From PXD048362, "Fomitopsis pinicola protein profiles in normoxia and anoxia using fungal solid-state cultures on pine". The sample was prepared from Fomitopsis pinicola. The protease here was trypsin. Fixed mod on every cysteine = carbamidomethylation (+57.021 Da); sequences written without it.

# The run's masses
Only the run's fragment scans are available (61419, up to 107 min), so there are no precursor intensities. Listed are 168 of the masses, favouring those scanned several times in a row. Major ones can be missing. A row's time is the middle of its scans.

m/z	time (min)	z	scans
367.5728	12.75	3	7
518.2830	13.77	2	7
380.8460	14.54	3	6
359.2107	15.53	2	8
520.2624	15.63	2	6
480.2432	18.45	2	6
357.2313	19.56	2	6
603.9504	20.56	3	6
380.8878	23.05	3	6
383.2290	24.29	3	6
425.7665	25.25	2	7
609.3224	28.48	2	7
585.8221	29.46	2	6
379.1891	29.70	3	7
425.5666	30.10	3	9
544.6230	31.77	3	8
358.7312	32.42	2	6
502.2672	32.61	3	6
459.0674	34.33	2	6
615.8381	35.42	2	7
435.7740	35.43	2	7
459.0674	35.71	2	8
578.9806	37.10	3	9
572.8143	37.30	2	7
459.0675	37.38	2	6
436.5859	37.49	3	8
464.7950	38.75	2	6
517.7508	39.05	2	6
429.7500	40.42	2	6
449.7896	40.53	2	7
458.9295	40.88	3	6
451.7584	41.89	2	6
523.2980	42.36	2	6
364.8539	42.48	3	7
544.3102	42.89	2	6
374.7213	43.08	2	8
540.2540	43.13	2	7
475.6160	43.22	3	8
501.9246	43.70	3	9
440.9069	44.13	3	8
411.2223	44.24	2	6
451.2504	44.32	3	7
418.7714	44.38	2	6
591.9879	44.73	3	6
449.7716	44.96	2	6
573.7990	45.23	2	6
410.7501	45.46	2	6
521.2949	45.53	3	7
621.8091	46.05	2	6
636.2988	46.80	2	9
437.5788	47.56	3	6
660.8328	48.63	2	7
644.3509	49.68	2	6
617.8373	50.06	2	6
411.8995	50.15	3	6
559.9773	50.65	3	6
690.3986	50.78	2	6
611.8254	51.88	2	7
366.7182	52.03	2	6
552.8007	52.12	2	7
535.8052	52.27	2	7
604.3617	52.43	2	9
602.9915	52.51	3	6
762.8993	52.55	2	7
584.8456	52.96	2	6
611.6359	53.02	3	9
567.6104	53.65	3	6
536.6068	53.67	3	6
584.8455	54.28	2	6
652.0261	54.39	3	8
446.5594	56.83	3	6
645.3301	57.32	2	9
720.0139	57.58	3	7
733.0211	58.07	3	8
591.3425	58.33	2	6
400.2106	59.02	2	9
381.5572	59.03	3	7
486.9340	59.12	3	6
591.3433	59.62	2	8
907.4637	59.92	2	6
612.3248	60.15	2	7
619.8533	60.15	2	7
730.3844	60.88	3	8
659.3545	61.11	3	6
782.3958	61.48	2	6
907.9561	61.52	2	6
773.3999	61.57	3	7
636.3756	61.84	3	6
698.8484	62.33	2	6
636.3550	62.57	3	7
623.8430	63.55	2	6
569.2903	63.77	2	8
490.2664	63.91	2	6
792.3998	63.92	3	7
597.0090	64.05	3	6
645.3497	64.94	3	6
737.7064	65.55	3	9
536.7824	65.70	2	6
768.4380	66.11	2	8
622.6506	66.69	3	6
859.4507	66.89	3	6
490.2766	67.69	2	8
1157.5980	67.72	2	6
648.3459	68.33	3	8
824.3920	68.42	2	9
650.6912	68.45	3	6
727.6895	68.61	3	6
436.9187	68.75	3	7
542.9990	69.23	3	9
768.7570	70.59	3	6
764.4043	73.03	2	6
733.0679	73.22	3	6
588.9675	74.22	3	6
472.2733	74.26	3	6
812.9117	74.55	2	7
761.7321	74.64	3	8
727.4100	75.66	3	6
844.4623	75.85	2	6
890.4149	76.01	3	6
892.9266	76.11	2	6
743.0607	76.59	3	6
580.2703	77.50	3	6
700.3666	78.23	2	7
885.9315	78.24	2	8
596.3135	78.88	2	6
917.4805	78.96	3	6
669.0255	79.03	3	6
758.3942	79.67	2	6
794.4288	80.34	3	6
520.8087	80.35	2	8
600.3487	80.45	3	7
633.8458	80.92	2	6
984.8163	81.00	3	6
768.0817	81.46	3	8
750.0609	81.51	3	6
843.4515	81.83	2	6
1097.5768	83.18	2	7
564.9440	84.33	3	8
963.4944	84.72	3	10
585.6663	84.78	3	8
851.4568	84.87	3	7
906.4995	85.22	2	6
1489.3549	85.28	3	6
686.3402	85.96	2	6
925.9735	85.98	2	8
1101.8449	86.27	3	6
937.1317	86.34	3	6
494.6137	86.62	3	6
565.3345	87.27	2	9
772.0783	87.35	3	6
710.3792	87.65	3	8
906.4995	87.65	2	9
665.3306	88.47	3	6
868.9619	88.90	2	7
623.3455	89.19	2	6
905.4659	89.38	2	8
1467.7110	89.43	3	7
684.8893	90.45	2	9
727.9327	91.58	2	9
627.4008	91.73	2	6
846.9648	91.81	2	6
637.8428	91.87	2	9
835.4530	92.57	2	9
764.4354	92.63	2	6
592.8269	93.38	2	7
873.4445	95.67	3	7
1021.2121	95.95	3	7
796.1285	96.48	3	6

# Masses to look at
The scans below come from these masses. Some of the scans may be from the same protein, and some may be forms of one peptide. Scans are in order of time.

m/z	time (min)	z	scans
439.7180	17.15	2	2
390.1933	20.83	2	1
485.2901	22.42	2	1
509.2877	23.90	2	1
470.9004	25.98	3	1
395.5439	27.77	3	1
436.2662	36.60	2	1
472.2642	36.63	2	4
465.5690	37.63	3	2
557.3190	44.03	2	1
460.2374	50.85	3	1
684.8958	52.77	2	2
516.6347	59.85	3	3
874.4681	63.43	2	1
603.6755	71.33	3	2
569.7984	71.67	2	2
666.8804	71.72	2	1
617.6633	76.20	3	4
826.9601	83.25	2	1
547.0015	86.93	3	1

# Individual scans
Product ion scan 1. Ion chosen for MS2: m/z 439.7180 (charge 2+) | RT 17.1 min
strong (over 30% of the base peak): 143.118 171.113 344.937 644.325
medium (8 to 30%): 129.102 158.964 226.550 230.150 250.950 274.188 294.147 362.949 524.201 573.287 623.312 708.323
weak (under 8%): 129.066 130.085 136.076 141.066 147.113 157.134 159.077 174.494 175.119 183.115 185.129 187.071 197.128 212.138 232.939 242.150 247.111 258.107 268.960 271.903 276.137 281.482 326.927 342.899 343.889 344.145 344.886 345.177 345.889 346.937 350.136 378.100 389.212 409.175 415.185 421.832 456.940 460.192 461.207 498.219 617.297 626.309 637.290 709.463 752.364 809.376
Assigned peaks: 147.113 -> y1; 294.147 -> y2; 409.175 -> y3; 129.102 -> y1-H2O; 130.085 -> y1-NH3; 230.150 -> y2-CH4SO; 276.137 -> y2-H2O; 345.177 -> y3-CH4SO
Interpretation: QDLLDM(+15.99)K, 30%; else anything else, 70%
Source protein: Uncharacterized protein (DAEQUDRAFT_200098, A0A165U9B0, Daedalea quercina), if the peptide is right
Probable second peptide in the scan: AGEYADVR [z=2] - 129.066 -> b2; 175.119 -> y1; 258.107 -> b3; 274.188 -> y2; 389.212 -> y3; 623.312 -> y5; 809.376 -> y7

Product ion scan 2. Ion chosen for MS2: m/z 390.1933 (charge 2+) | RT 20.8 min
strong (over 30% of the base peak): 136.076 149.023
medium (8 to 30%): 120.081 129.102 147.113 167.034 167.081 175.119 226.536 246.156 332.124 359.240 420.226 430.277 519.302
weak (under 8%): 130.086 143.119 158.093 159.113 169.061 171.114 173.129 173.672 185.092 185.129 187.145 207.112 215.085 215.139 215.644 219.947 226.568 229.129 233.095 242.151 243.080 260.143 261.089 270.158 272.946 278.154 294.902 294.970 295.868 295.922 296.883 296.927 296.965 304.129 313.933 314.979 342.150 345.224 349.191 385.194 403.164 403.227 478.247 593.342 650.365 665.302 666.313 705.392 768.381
Assigned peaks: 147.113 -> y1; 278.154 -> y2; 349.191 -> y3; 420.226 -> y4; 519.302 -> y5; 261.089 -> b2; 129.102 -> y1-H2O; 130.086 -> y1-NH3; 260.143 -> y2-H2O; 243.080 -> b2-H2O; 342.150 -> b3-H2O; 233.095 -> a2
Interpretation: EMVAAMK, 90%
Source protein: NAD(P) transhydrogenase, mitochondrial (FOMPIDRAFT_125008, S8ELV9, Fomitopsis schrenkii)

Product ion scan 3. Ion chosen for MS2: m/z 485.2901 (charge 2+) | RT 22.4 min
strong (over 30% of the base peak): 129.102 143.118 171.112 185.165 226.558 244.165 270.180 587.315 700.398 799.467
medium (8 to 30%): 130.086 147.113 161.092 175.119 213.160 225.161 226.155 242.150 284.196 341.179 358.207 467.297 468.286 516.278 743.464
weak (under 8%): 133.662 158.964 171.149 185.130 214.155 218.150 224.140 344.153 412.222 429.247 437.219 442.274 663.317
Assigned peaks: 147.113 -> y1; 244.165 -> y2; 358.207 -> y3; 429.247 -> y4; 516.278 -> y5; 587.315 -> y6; 700.398 -> y7; 799.467 -> y8; 171.112 -> b2; 270.180 -> b3; 129.102 -> y1-H2O; 130.086 -> y1-NH3; 226.155 -> y2-H2O; 341.179 -> y3-NH3; 412.222 -> y4-NH3; 143.118 -> a2; 185.130 -> int. LA; 185.165 -> int. VL-CO; 213.160 -> int. VL; 284.196 -> int. VLA
Interpretation: AVVLASANPK, 99%
Source protein: ClpP/crotonase (FOMPIDRAFT_1131961, S8DX46, Fomitopsis schrenkii)

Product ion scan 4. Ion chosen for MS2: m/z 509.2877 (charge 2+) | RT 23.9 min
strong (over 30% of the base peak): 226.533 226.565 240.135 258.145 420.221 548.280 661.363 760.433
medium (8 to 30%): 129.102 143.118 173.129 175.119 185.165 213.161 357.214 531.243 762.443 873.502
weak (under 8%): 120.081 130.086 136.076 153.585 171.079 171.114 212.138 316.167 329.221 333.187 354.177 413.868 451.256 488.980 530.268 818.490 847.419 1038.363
Assigned peaks: 175.119 -> y1; 333.187 -> y3; 420.221 -> y4; 548.280 -> y5; 661.363 -> y6; 760.433 -> y7; 258.145 -> b3; 357.214 -> b4; 530.268 -> y5-H2O; 240.135 -> b3-H2O; 329.221 -> a4; 185.165 -> int. IV-CO; 213.161 -> int. IV
Interpretation: GSIVLQSGTR, 99%
Source protein: NAD(P) transhydrogenase, mitochondrial (FOMPIDRAFT_125008, S8ELV9, Fomitopsis schrenkii)

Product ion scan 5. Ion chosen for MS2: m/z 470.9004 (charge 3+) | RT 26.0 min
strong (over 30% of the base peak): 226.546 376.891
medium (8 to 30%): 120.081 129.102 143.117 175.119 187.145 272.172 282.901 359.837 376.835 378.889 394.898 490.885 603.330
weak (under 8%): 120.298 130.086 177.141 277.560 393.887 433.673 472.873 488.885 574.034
Assigned peaks: 175.119 -> y1; 272.172 -> y2; 603.330 -> b6; 120.081 -> imm. F
Interpretation: KANAFAM(+15.99)EM(+15.99)IPR, 90%
Source protein: NAD(P) transhydrogenase, mitochondrial (FOMPIDRAFT_125008, S8ELV9, Fomitopsis schrenkii)

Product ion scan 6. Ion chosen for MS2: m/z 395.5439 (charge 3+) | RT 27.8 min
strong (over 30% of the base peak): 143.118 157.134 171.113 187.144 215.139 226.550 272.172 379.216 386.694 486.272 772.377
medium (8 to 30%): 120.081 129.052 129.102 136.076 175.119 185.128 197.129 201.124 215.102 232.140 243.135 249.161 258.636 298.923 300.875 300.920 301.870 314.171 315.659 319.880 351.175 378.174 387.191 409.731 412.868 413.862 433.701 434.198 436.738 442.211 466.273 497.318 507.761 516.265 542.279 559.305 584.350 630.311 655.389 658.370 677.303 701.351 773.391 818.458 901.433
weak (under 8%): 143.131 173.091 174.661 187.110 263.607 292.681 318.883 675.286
Assigned peaks: 175.119 -> y1; 232.140 -> y2; 379.216 -> y3; 516.265 -> y4; 258.636 -> y4++; 630.311 -> y5; 315.659 -> y5++; 701.351 -> y6; 351.175 -> y6++; 772.377 -> y7; 386.694 -> y7++; 901.433 -> y8; 507.761 -> y9++; 171.113 -> b2; 442.211 -> y8-H2O++; 466.273 -> b5-H2O; 143.118 -> a2; 314.171 -> int. LEA; 120.081 -> imm. F
Interpretation: AVLEAANHFGR, 99%
Source protein: NAD(P) transhydrogenase, mitochondrial (FOMPIDRAFT_125008, S8ELV9, Fomitopsis schrenkii)
Probable second peptide in the scan: ALALYASPKPR [z=3] - 185.128 -> b2; 272.172 -> y2; 497.318 -> y4; 584.350 -> y5; 655.389 -> y6; 818.458 -> y7

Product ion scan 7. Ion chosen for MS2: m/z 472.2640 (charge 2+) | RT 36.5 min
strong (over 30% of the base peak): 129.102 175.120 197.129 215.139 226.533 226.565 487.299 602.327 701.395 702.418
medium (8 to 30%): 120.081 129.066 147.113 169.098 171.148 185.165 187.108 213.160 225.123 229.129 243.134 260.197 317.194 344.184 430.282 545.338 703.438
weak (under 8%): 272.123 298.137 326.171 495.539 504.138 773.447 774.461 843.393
Assigned peaks: 175.120 -> y1; 317.194 -> y3; 430.282 -> y4; 487.299 -> y5; 602.327 -> y6; 701.395 -> y7; 243.134 -> b2; 229.129 -> y2-NH3; 225.123 -> b2-H2O; 215.139 -> a2; 185.165 -> int. IV-CO; 213.160 -> int. IV; 272.123 -> int. VDG
Interpretation: EIVDGLAAR, 99%
Source protein: NAD(P) transhydrogenase, mitochondrial (FOMPIDRAFT_125008, S8ELV9, Fomitopsis schrenkii)

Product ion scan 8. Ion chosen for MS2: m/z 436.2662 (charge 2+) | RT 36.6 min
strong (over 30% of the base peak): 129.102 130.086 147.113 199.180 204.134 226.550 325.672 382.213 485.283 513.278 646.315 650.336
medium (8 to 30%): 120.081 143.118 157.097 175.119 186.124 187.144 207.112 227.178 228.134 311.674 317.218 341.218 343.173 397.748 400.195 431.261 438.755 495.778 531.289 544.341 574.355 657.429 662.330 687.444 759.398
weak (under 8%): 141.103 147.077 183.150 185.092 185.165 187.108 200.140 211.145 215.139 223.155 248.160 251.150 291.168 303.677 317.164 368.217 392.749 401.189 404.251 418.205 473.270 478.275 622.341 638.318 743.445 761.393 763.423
Assigned peaks: 147.113 -> y1; 291.168 -> y3; 404.251 -> y4; 574.355 -> y6; 687.444 -> y7; 392.749 -> y8++; 185.092 -> b2; 129.102 -> y1-H2O; 130.086 -> y1-NH3; 157.097 -> a2
Interpretation: SPIAVLGSK, 90%
Source protein: ClpP/crotonase (FOMPIDRAFT_1131961, S8DX46, Fomitopsis schrenkii)
Probable second peptide in the scan: RADGIHIINIGK [z=3] - 204.134 -> y2; 317.218 -> y3; 343.173 -> b3; 400.195 -> b4; 431.261 -> y4; 513.278 -> b5; 650.336 -> b6; 657.429 -> y6; 763.423 -> b7

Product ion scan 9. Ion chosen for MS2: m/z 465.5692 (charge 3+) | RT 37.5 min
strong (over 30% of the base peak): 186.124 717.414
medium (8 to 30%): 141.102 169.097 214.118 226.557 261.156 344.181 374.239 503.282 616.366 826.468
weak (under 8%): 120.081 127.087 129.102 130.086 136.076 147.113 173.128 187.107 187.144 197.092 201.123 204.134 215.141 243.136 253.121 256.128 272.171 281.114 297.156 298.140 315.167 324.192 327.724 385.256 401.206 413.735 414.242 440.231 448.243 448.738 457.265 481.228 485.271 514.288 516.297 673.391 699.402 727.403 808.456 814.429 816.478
Assigned peaks: 272.171 -> y2; 385.256 -> y3; 516.297 -> y4; 297.156 -> b3-NH3; 120.081 -> imm. F
Interpretation: KANAFAM(+15.99)EMIPR, 70%; else anything else, 30%
Source protein: NAD(P) transhydrogenase, mitochondrial (FOMPIDRAFT_125008, S8ELV9, Fomitopsis schrenkii), if the peptide is right
Probable second peptide in the scan: NVTLELGGK [z=2] - 147.113 -> y1; 204.134 -> y2; 214.118 -> b2; 261.156 -> y3; 315.167 -> b3; 374.239 -> y4; 503.282 -> y5; 616.366 -> y6; 717.414 -> y7; 727.403 -> b7; 816.478 -> y8

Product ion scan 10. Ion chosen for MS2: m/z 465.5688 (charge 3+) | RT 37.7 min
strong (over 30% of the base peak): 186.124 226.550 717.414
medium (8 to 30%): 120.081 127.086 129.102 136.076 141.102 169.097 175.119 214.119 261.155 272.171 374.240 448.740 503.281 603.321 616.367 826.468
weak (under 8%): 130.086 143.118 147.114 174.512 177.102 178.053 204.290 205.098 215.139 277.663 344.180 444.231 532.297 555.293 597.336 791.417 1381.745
Compared with scan 5, the neutral mass is about 15.99 Da lighter. The peaks in common include scan 5's b6, y1 and y2.
Assigned peaks: 175.119 -> y1; 272.171 -> y2; 532.297 -> b5; 603.321 -> b6; 597.336 -> y5-CH4SO; 120.081 -> imm. F
Interpretation: KANAFAMEM(+15.99)IPR, 65%; else KANAFAM(+15.99)EMIPR, 25%
The doubt is over which residue is modified.
Source protein: NAD(P) transhydrogenase, mitochondrial (FOMPIDRAFT_125008, S8ELV9, Fomitopsis schrenkii)
Probable second peptide in the scan: NVTLELGGK [z=2] - 147.114 -> y1; 214.119 -> b2; 261.155 -> y3; 374.240 -> y4; 503.281 -> y5; 616.367 -> y6; 717.414 -> y7

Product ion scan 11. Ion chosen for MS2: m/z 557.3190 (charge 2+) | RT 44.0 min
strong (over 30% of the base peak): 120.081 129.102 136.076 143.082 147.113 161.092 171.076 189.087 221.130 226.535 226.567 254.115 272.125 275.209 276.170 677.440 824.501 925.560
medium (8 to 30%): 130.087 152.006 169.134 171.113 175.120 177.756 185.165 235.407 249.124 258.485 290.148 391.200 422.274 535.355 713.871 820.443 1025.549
Assigned peaks: 147.113 -> y1; 275.209 -> y2; 422.274 -> y3; 535.355 -> y4; 677.440 -> y6; 824.501 -> y7; 925.560 -> y8; 189.087 -> b2; 129.102 -> y1-H2O; 130.087 -> y1-NH3; 171.076 -> b2-H2O; 272.125 -> b3-H2O; 161.092 -> a2; 143.082 -> int. AA; 221.130 -> int. TF-CO; 249.124 -> int. TF; 276.170 -> int. FK; 290.148 -> int. FAA; 391.200 -> int. TFAA; 120.081 -> imm. F
Interpretation: STTFAAIFKK, 99%
Source protein: L-dopachrome isomerase (FOMPIDRAFT_96354, S8EMF0, Fomitopsis schrenkii)

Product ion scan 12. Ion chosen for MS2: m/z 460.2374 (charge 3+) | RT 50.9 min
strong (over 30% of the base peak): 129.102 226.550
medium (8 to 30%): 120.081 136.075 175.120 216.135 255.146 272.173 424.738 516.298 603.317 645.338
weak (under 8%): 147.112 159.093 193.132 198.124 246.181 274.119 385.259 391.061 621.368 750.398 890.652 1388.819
Assigned peaks: 175.120 -> y1; 272.173 -> y2; 385.259 -> y3; 193.132 -> y3++; 516.298 -> y4; 645.338 -> y5; 255.146 -> y2-NH3; 120.081 -> imm. F
Interpretation: KANAFAMEMIPR, 99%
Source protein: NAD(P) transhydrogenase, mitochondrial (FOMPIDRAFT_125008, S8ELV9, Fomitopsis schrenkii)

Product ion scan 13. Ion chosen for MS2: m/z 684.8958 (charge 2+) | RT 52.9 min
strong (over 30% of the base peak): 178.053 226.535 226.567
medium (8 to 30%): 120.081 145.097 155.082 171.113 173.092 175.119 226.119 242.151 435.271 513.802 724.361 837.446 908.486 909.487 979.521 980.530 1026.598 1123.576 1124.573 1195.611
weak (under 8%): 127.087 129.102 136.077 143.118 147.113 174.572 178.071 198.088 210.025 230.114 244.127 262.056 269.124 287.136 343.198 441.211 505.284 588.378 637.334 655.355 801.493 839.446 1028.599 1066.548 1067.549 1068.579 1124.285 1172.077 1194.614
Assigned peaks: 147.113 -> y1; 588.378 -> y5; 801.493 -> y7; 1026.598 -> y9; 513.802 -> y9++; 171.113 -> b2; 242.151 -> b3; 343.198 -> b4; 129.102 -> y1-H2O; 505.284 -> y9-NH3++; 143.118 -> a2
Interpretation: VAATPQNVTNLIK, 90%
Source protein: NAD(P) transhydrogenase, mitochondrial (FOMPIDRAFT_125008, S8ELV9, Fomitopsis schrenkii)
Probable second peptide in the scan: ATAGSAALSSDFIR [z=2] - 173.092 -> b2; 175.119 -> y1; 435.271 -> y3; 637.334 -> y5; 724.361 -> y6; 837.446 -> y7; 908.486 -> y8; 979.521 -> y9; 1123.576 -> y11; 1194.614 -> y12

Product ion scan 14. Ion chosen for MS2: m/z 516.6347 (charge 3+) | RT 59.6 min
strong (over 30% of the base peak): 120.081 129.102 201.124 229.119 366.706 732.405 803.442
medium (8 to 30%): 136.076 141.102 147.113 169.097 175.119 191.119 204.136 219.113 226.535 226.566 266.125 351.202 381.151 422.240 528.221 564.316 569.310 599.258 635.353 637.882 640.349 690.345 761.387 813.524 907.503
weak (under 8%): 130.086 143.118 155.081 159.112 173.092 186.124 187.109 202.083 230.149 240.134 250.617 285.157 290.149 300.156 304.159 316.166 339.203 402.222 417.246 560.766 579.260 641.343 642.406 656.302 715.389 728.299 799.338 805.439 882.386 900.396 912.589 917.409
Assigned peaks: 175.119 -> y1; 813.524 -> y7; 912.589 -> y8; 637.882 -> y12++; 187.109 -> b2; 169.097 -> b2-H2O; 159.112 -> a2
Interpretation: VSSPGAHVALVEILR, 90%
Source protein: ClpP/crotonase (FOMPIDRAFT_1131961, S8DX46, Fomitopsis schrenkii)
Probable second peptide in the scan: DIAPAFIER [z=2] - 229.119 -> b2; 300.156 -> b3; 304.159 -> y2; 417.246 -> y3; 564.316 -> y4; 635.353 -> y5; 732.405 -> y6; 803.442 -> y7

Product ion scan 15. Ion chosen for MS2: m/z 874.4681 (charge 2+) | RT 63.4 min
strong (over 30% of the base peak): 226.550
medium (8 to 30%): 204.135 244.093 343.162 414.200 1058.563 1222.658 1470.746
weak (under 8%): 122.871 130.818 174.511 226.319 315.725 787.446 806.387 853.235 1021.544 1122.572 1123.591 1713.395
Assigned peaks: 204.135 -> y2; 1021.544 -> y11; 1122.572 -> y12; 244.093 -> b2; 343.162 -> b3; 414.200 -> b4
Interpretation: NEVALVTGGM(+15.99)GTAITLGK, 90%
Source protein: NAD(P) transhydrogenase, mitochondrial (FOMPIDRAFT_125008, S8ELV9, Fomitopsis schrenkii)

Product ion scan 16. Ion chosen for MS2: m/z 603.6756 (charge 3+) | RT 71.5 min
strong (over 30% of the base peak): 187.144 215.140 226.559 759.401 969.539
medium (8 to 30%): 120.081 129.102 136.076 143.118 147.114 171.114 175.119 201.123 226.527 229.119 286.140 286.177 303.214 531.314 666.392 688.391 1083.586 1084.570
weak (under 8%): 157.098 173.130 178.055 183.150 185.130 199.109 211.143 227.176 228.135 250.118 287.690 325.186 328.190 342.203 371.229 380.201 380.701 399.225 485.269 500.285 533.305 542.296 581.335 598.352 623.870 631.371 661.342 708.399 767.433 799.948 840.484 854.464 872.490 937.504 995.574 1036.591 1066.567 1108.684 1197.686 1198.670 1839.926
Assigned peaks: 175.119 -> y1; 303.214 -> y2; 533.305 -> y4; 759.401 -> y6; 380.201 -> y6++; 872.490 -> y7; 969.539 -> y8; 485.269 -> y8++; 1083.586 -> y9; 542.296 -> y9++; 215.140 -> b2; 286.177 -> b3; 840.484 -> b8; 854.464 -> y7-H2O; 1066.567 -> y9-NH3; 187.144 -> a2; 143.118 -> int. AV-CO; 171.114 -> int. AV; 183.150 -> int. PL-CO; 185.130 -> int. LA; 201.123 -> int. DL-CO; 211.143 -> int. PL; 227.176 -> int. LL; 228.135 -> int. LN; 229.119 -> int. DL; 286.140 -> int. AVD; 325.186 -> int. LNP; 328.190 -> int. VDL; 342.203 -> int. DLL; 399.225 -> int. LAVD
Interpretation: TLAVDLLNPLPETEKR, 99%
Source protein: 40S ribosomal protein S27 (FOMPIDRAFT_1164358, S8E2U8, Fomitopsis schrenkii)

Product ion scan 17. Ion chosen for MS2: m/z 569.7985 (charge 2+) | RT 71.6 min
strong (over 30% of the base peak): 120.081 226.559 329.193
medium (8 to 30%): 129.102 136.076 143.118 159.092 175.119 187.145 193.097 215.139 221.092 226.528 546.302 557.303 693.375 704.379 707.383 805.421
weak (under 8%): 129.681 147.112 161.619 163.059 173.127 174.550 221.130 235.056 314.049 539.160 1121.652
Assigned peaks: 175.119 -> y1; 329.193 -> y3; 557.303 -> y5; 704.379 -> y6; 805.421 -> y7; 221.092 -> b2; 193.097 -> a2; 187.145 -> int. IT-CO; 215.139 -> int. IT; 120.081 -> imm. F; 136.076 -> imm. Y
Interpretation: GYITFLDPGR, 99%
Source protein: L-dopachrome isomerase (FOMPIDRAFT_96354, S8EMF0, Fomitopsis schrenkii)

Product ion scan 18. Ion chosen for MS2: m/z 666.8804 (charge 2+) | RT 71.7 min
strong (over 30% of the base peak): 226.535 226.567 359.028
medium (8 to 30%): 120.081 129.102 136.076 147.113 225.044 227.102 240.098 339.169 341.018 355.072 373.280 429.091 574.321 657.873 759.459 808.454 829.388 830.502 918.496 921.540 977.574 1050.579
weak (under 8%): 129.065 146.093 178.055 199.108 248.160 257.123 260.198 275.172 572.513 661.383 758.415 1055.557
Assigned peaks: 147.113 -> y1; 260.198 -> y2; 373.280 -> y3; 759.459 -> y7; 830.502 -> y8; 977.574 -> y9; 257.123 -> b2; 129.102 -> y1-H2O; 240.098 -> b2-NH3; 339.169 -> b3-NH3; 829.388 -> b8-H2O; 1055.557 -> b10-H2O; 657.873 -> precursor-H2O++; 120.081 -> imm. F
Interpretation: QQVFAASDILLK, 99%
Source protein: NAD(P) transhydrogenase, mitochondrial (FOMPIDRAFT_125008, S8ELV9, Fomitopsis schrenkii)

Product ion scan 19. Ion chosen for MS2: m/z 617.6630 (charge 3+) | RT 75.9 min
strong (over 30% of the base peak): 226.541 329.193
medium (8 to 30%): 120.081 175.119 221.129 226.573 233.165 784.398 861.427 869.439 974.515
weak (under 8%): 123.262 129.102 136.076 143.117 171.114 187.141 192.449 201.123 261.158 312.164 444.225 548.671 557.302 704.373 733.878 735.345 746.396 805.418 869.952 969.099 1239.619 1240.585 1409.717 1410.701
Assigned peaks: no assignments
Interpretation: none found

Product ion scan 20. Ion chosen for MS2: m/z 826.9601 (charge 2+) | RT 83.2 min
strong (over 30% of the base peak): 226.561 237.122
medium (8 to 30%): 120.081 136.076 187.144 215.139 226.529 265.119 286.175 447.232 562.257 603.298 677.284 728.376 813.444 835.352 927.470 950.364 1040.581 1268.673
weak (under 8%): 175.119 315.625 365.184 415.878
Compared with scan 16, this peptide measures about 156.10 Da lighter. Shared peaks include that scan's b2 and b3. Shifted by that mass: that scan's y6 to 603.298 (y5 here), y8 to 813.444 (y7 here), y9 to 927.470 (y8 here).
Assigned peaks: 603.298 -> y5; 813.444 -> y7; 927.470 -> y8; 1040.581 -> y9; 1268.673 -> y11; 215.139 -> b2; 286.175 -> b3; 187.144 -> a2
Interpretation: TLAVDLLNPLPETEK, 99%
Source protein: 40S ribosomal protein S27 (FOMPIDRAFT_1164358, S8E2U8, Fomitopsis schrenkii)

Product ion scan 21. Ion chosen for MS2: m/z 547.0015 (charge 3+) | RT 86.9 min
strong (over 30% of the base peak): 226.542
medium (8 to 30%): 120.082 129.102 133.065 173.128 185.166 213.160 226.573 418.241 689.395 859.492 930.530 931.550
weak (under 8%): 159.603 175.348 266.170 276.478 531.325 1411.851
Assigned peaks: 418.241 -> y4; 531.325 -> y5; 689.395 -> y7; 930.530 -> y10; 213.160 -> b2; 185.166 -> a2
Interpretation: VLVIGAGVAGLSAIATAR, 90%
Source protein: NAD(P) transhydrogenase, mitochondrial (FOMPIDRAFT_125008, S8ELV9, Fomitopsis schrenkii)

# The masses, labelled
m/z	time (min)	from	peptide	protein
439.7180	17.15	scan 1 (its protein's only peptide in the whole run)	QDLLDM(+15.99)K (only a guess)	Uncharacterized protein (A0A165U9B0), if the peptide is right (rests on one peptide)
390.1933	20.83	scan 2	EMVAAMK	NAD(P) transhydrogenase, mitochondrial (S8ELV9)
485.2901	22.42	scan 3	AVVLASANPK	ClpP/crotonase (S8DX46)
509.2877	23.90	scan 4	GSIVLQSGTR	NAD(P) transhydrogenase, mitochondrial (S8ELV9)
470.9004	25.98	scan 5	KANAFAM(+15.99)EM(+15.99)IPR	NAD(P) transhydrogenase, mitochondrial (S8ELV9)
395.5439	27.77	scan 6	AVLEAANHFGR	NAD(P) transhydrogenase, mitochondrial (S8ELV9)
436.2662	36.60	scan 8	SPIAVLGSK	ClpP/crotonase (S8DX46)
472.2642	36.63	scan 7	EIVDGLAAR	NAD(P) transhydrogenase, mitochondrial (S8ELV9)
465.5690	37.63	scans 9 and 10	KANAFAM(+15.99)EMIPR (uncertain)	NAD(P) transhydrogenase, mitochondrial (S8ELV9), if the peptide is right
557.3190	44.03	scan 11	STTFAAIFKK	L-dopachrome isomerase (S8EMF0)
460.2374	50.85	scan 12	KANAFAMEMIPR	NAD(P) transhydrogenase, mitochondrial (S8ELV9)
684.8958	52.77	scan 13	VAATPQNVTNLIK	NAD(P) transhydrogenase, mitochondrial (S8ELV9)
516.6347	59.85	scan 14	VSSPGAHVALVEILR	ClpP/crotonase (S8DX46)
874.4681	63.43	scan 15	NEVALVTGGM(+15.99)GTAITLGK	NAD(P) transhydrogenase, mitochondrial (S8ELV9)
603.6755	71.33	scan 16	TLAVDLLNPLPETEKR	40S ribosomal protein S27 (S8E2U8)
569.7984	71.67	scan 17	GYITFLDPGR	L-dopachrome isomerase (S8EMF0)
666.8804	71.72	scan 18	QQVFAASDILLK	NAD(P) transhydrogenase, mitochondrial (S8ELV9)
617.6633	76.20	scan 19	unknown	-
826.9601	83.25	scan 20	TLAVDLLNPLPETEK	40S ribosomal protein S27 (S8E2U8)
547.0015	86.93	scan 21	VLVIGAGVAGLSAIATAR	NAD(P) transhydrogenase, mitochondrial (S8ELV9)

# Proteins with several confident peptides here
- Scans 2, 4, 5, 6, 7, 10, 12, 13, 15, 18 and 21: 9 peptides of NAD(P) transhydrogenase, mitochondrial (FOMPIDRAFT_125008, S8ELV9, Fomitopsis schrenkii). These scans cover residues 54-66, 100-111, 140-160, 181-191, 208-225, 310-316, 394-403 and 440-457 of its 1042 residues. Scan 9 may belong here too.
- Scans 3, 8 and 14: 3 peptides of ClpP/crotonase (FOMPIDRAFT_1131961, S8DX46, Fomitopsis schrenkii). These scans cover residues 18-32, 61-70 and 226-234 of its 290 residues.
- Scans 11 and 17: 2 peptides of L-dopachrome isomerase (FOMPIDRAFT_96354, S8EMF0, Fomitopsis schrenkii). These scans cover residues 94-103 and 110-119 of its 119 residues.
- Scans 16 and 20: 2 peptides of 40S ribosomal protein S27 (FOMPIDRAFT_1164358, S8E2U8, Fomitopsis schrenkii). These scans cover residues 2-17 of its 83 residues.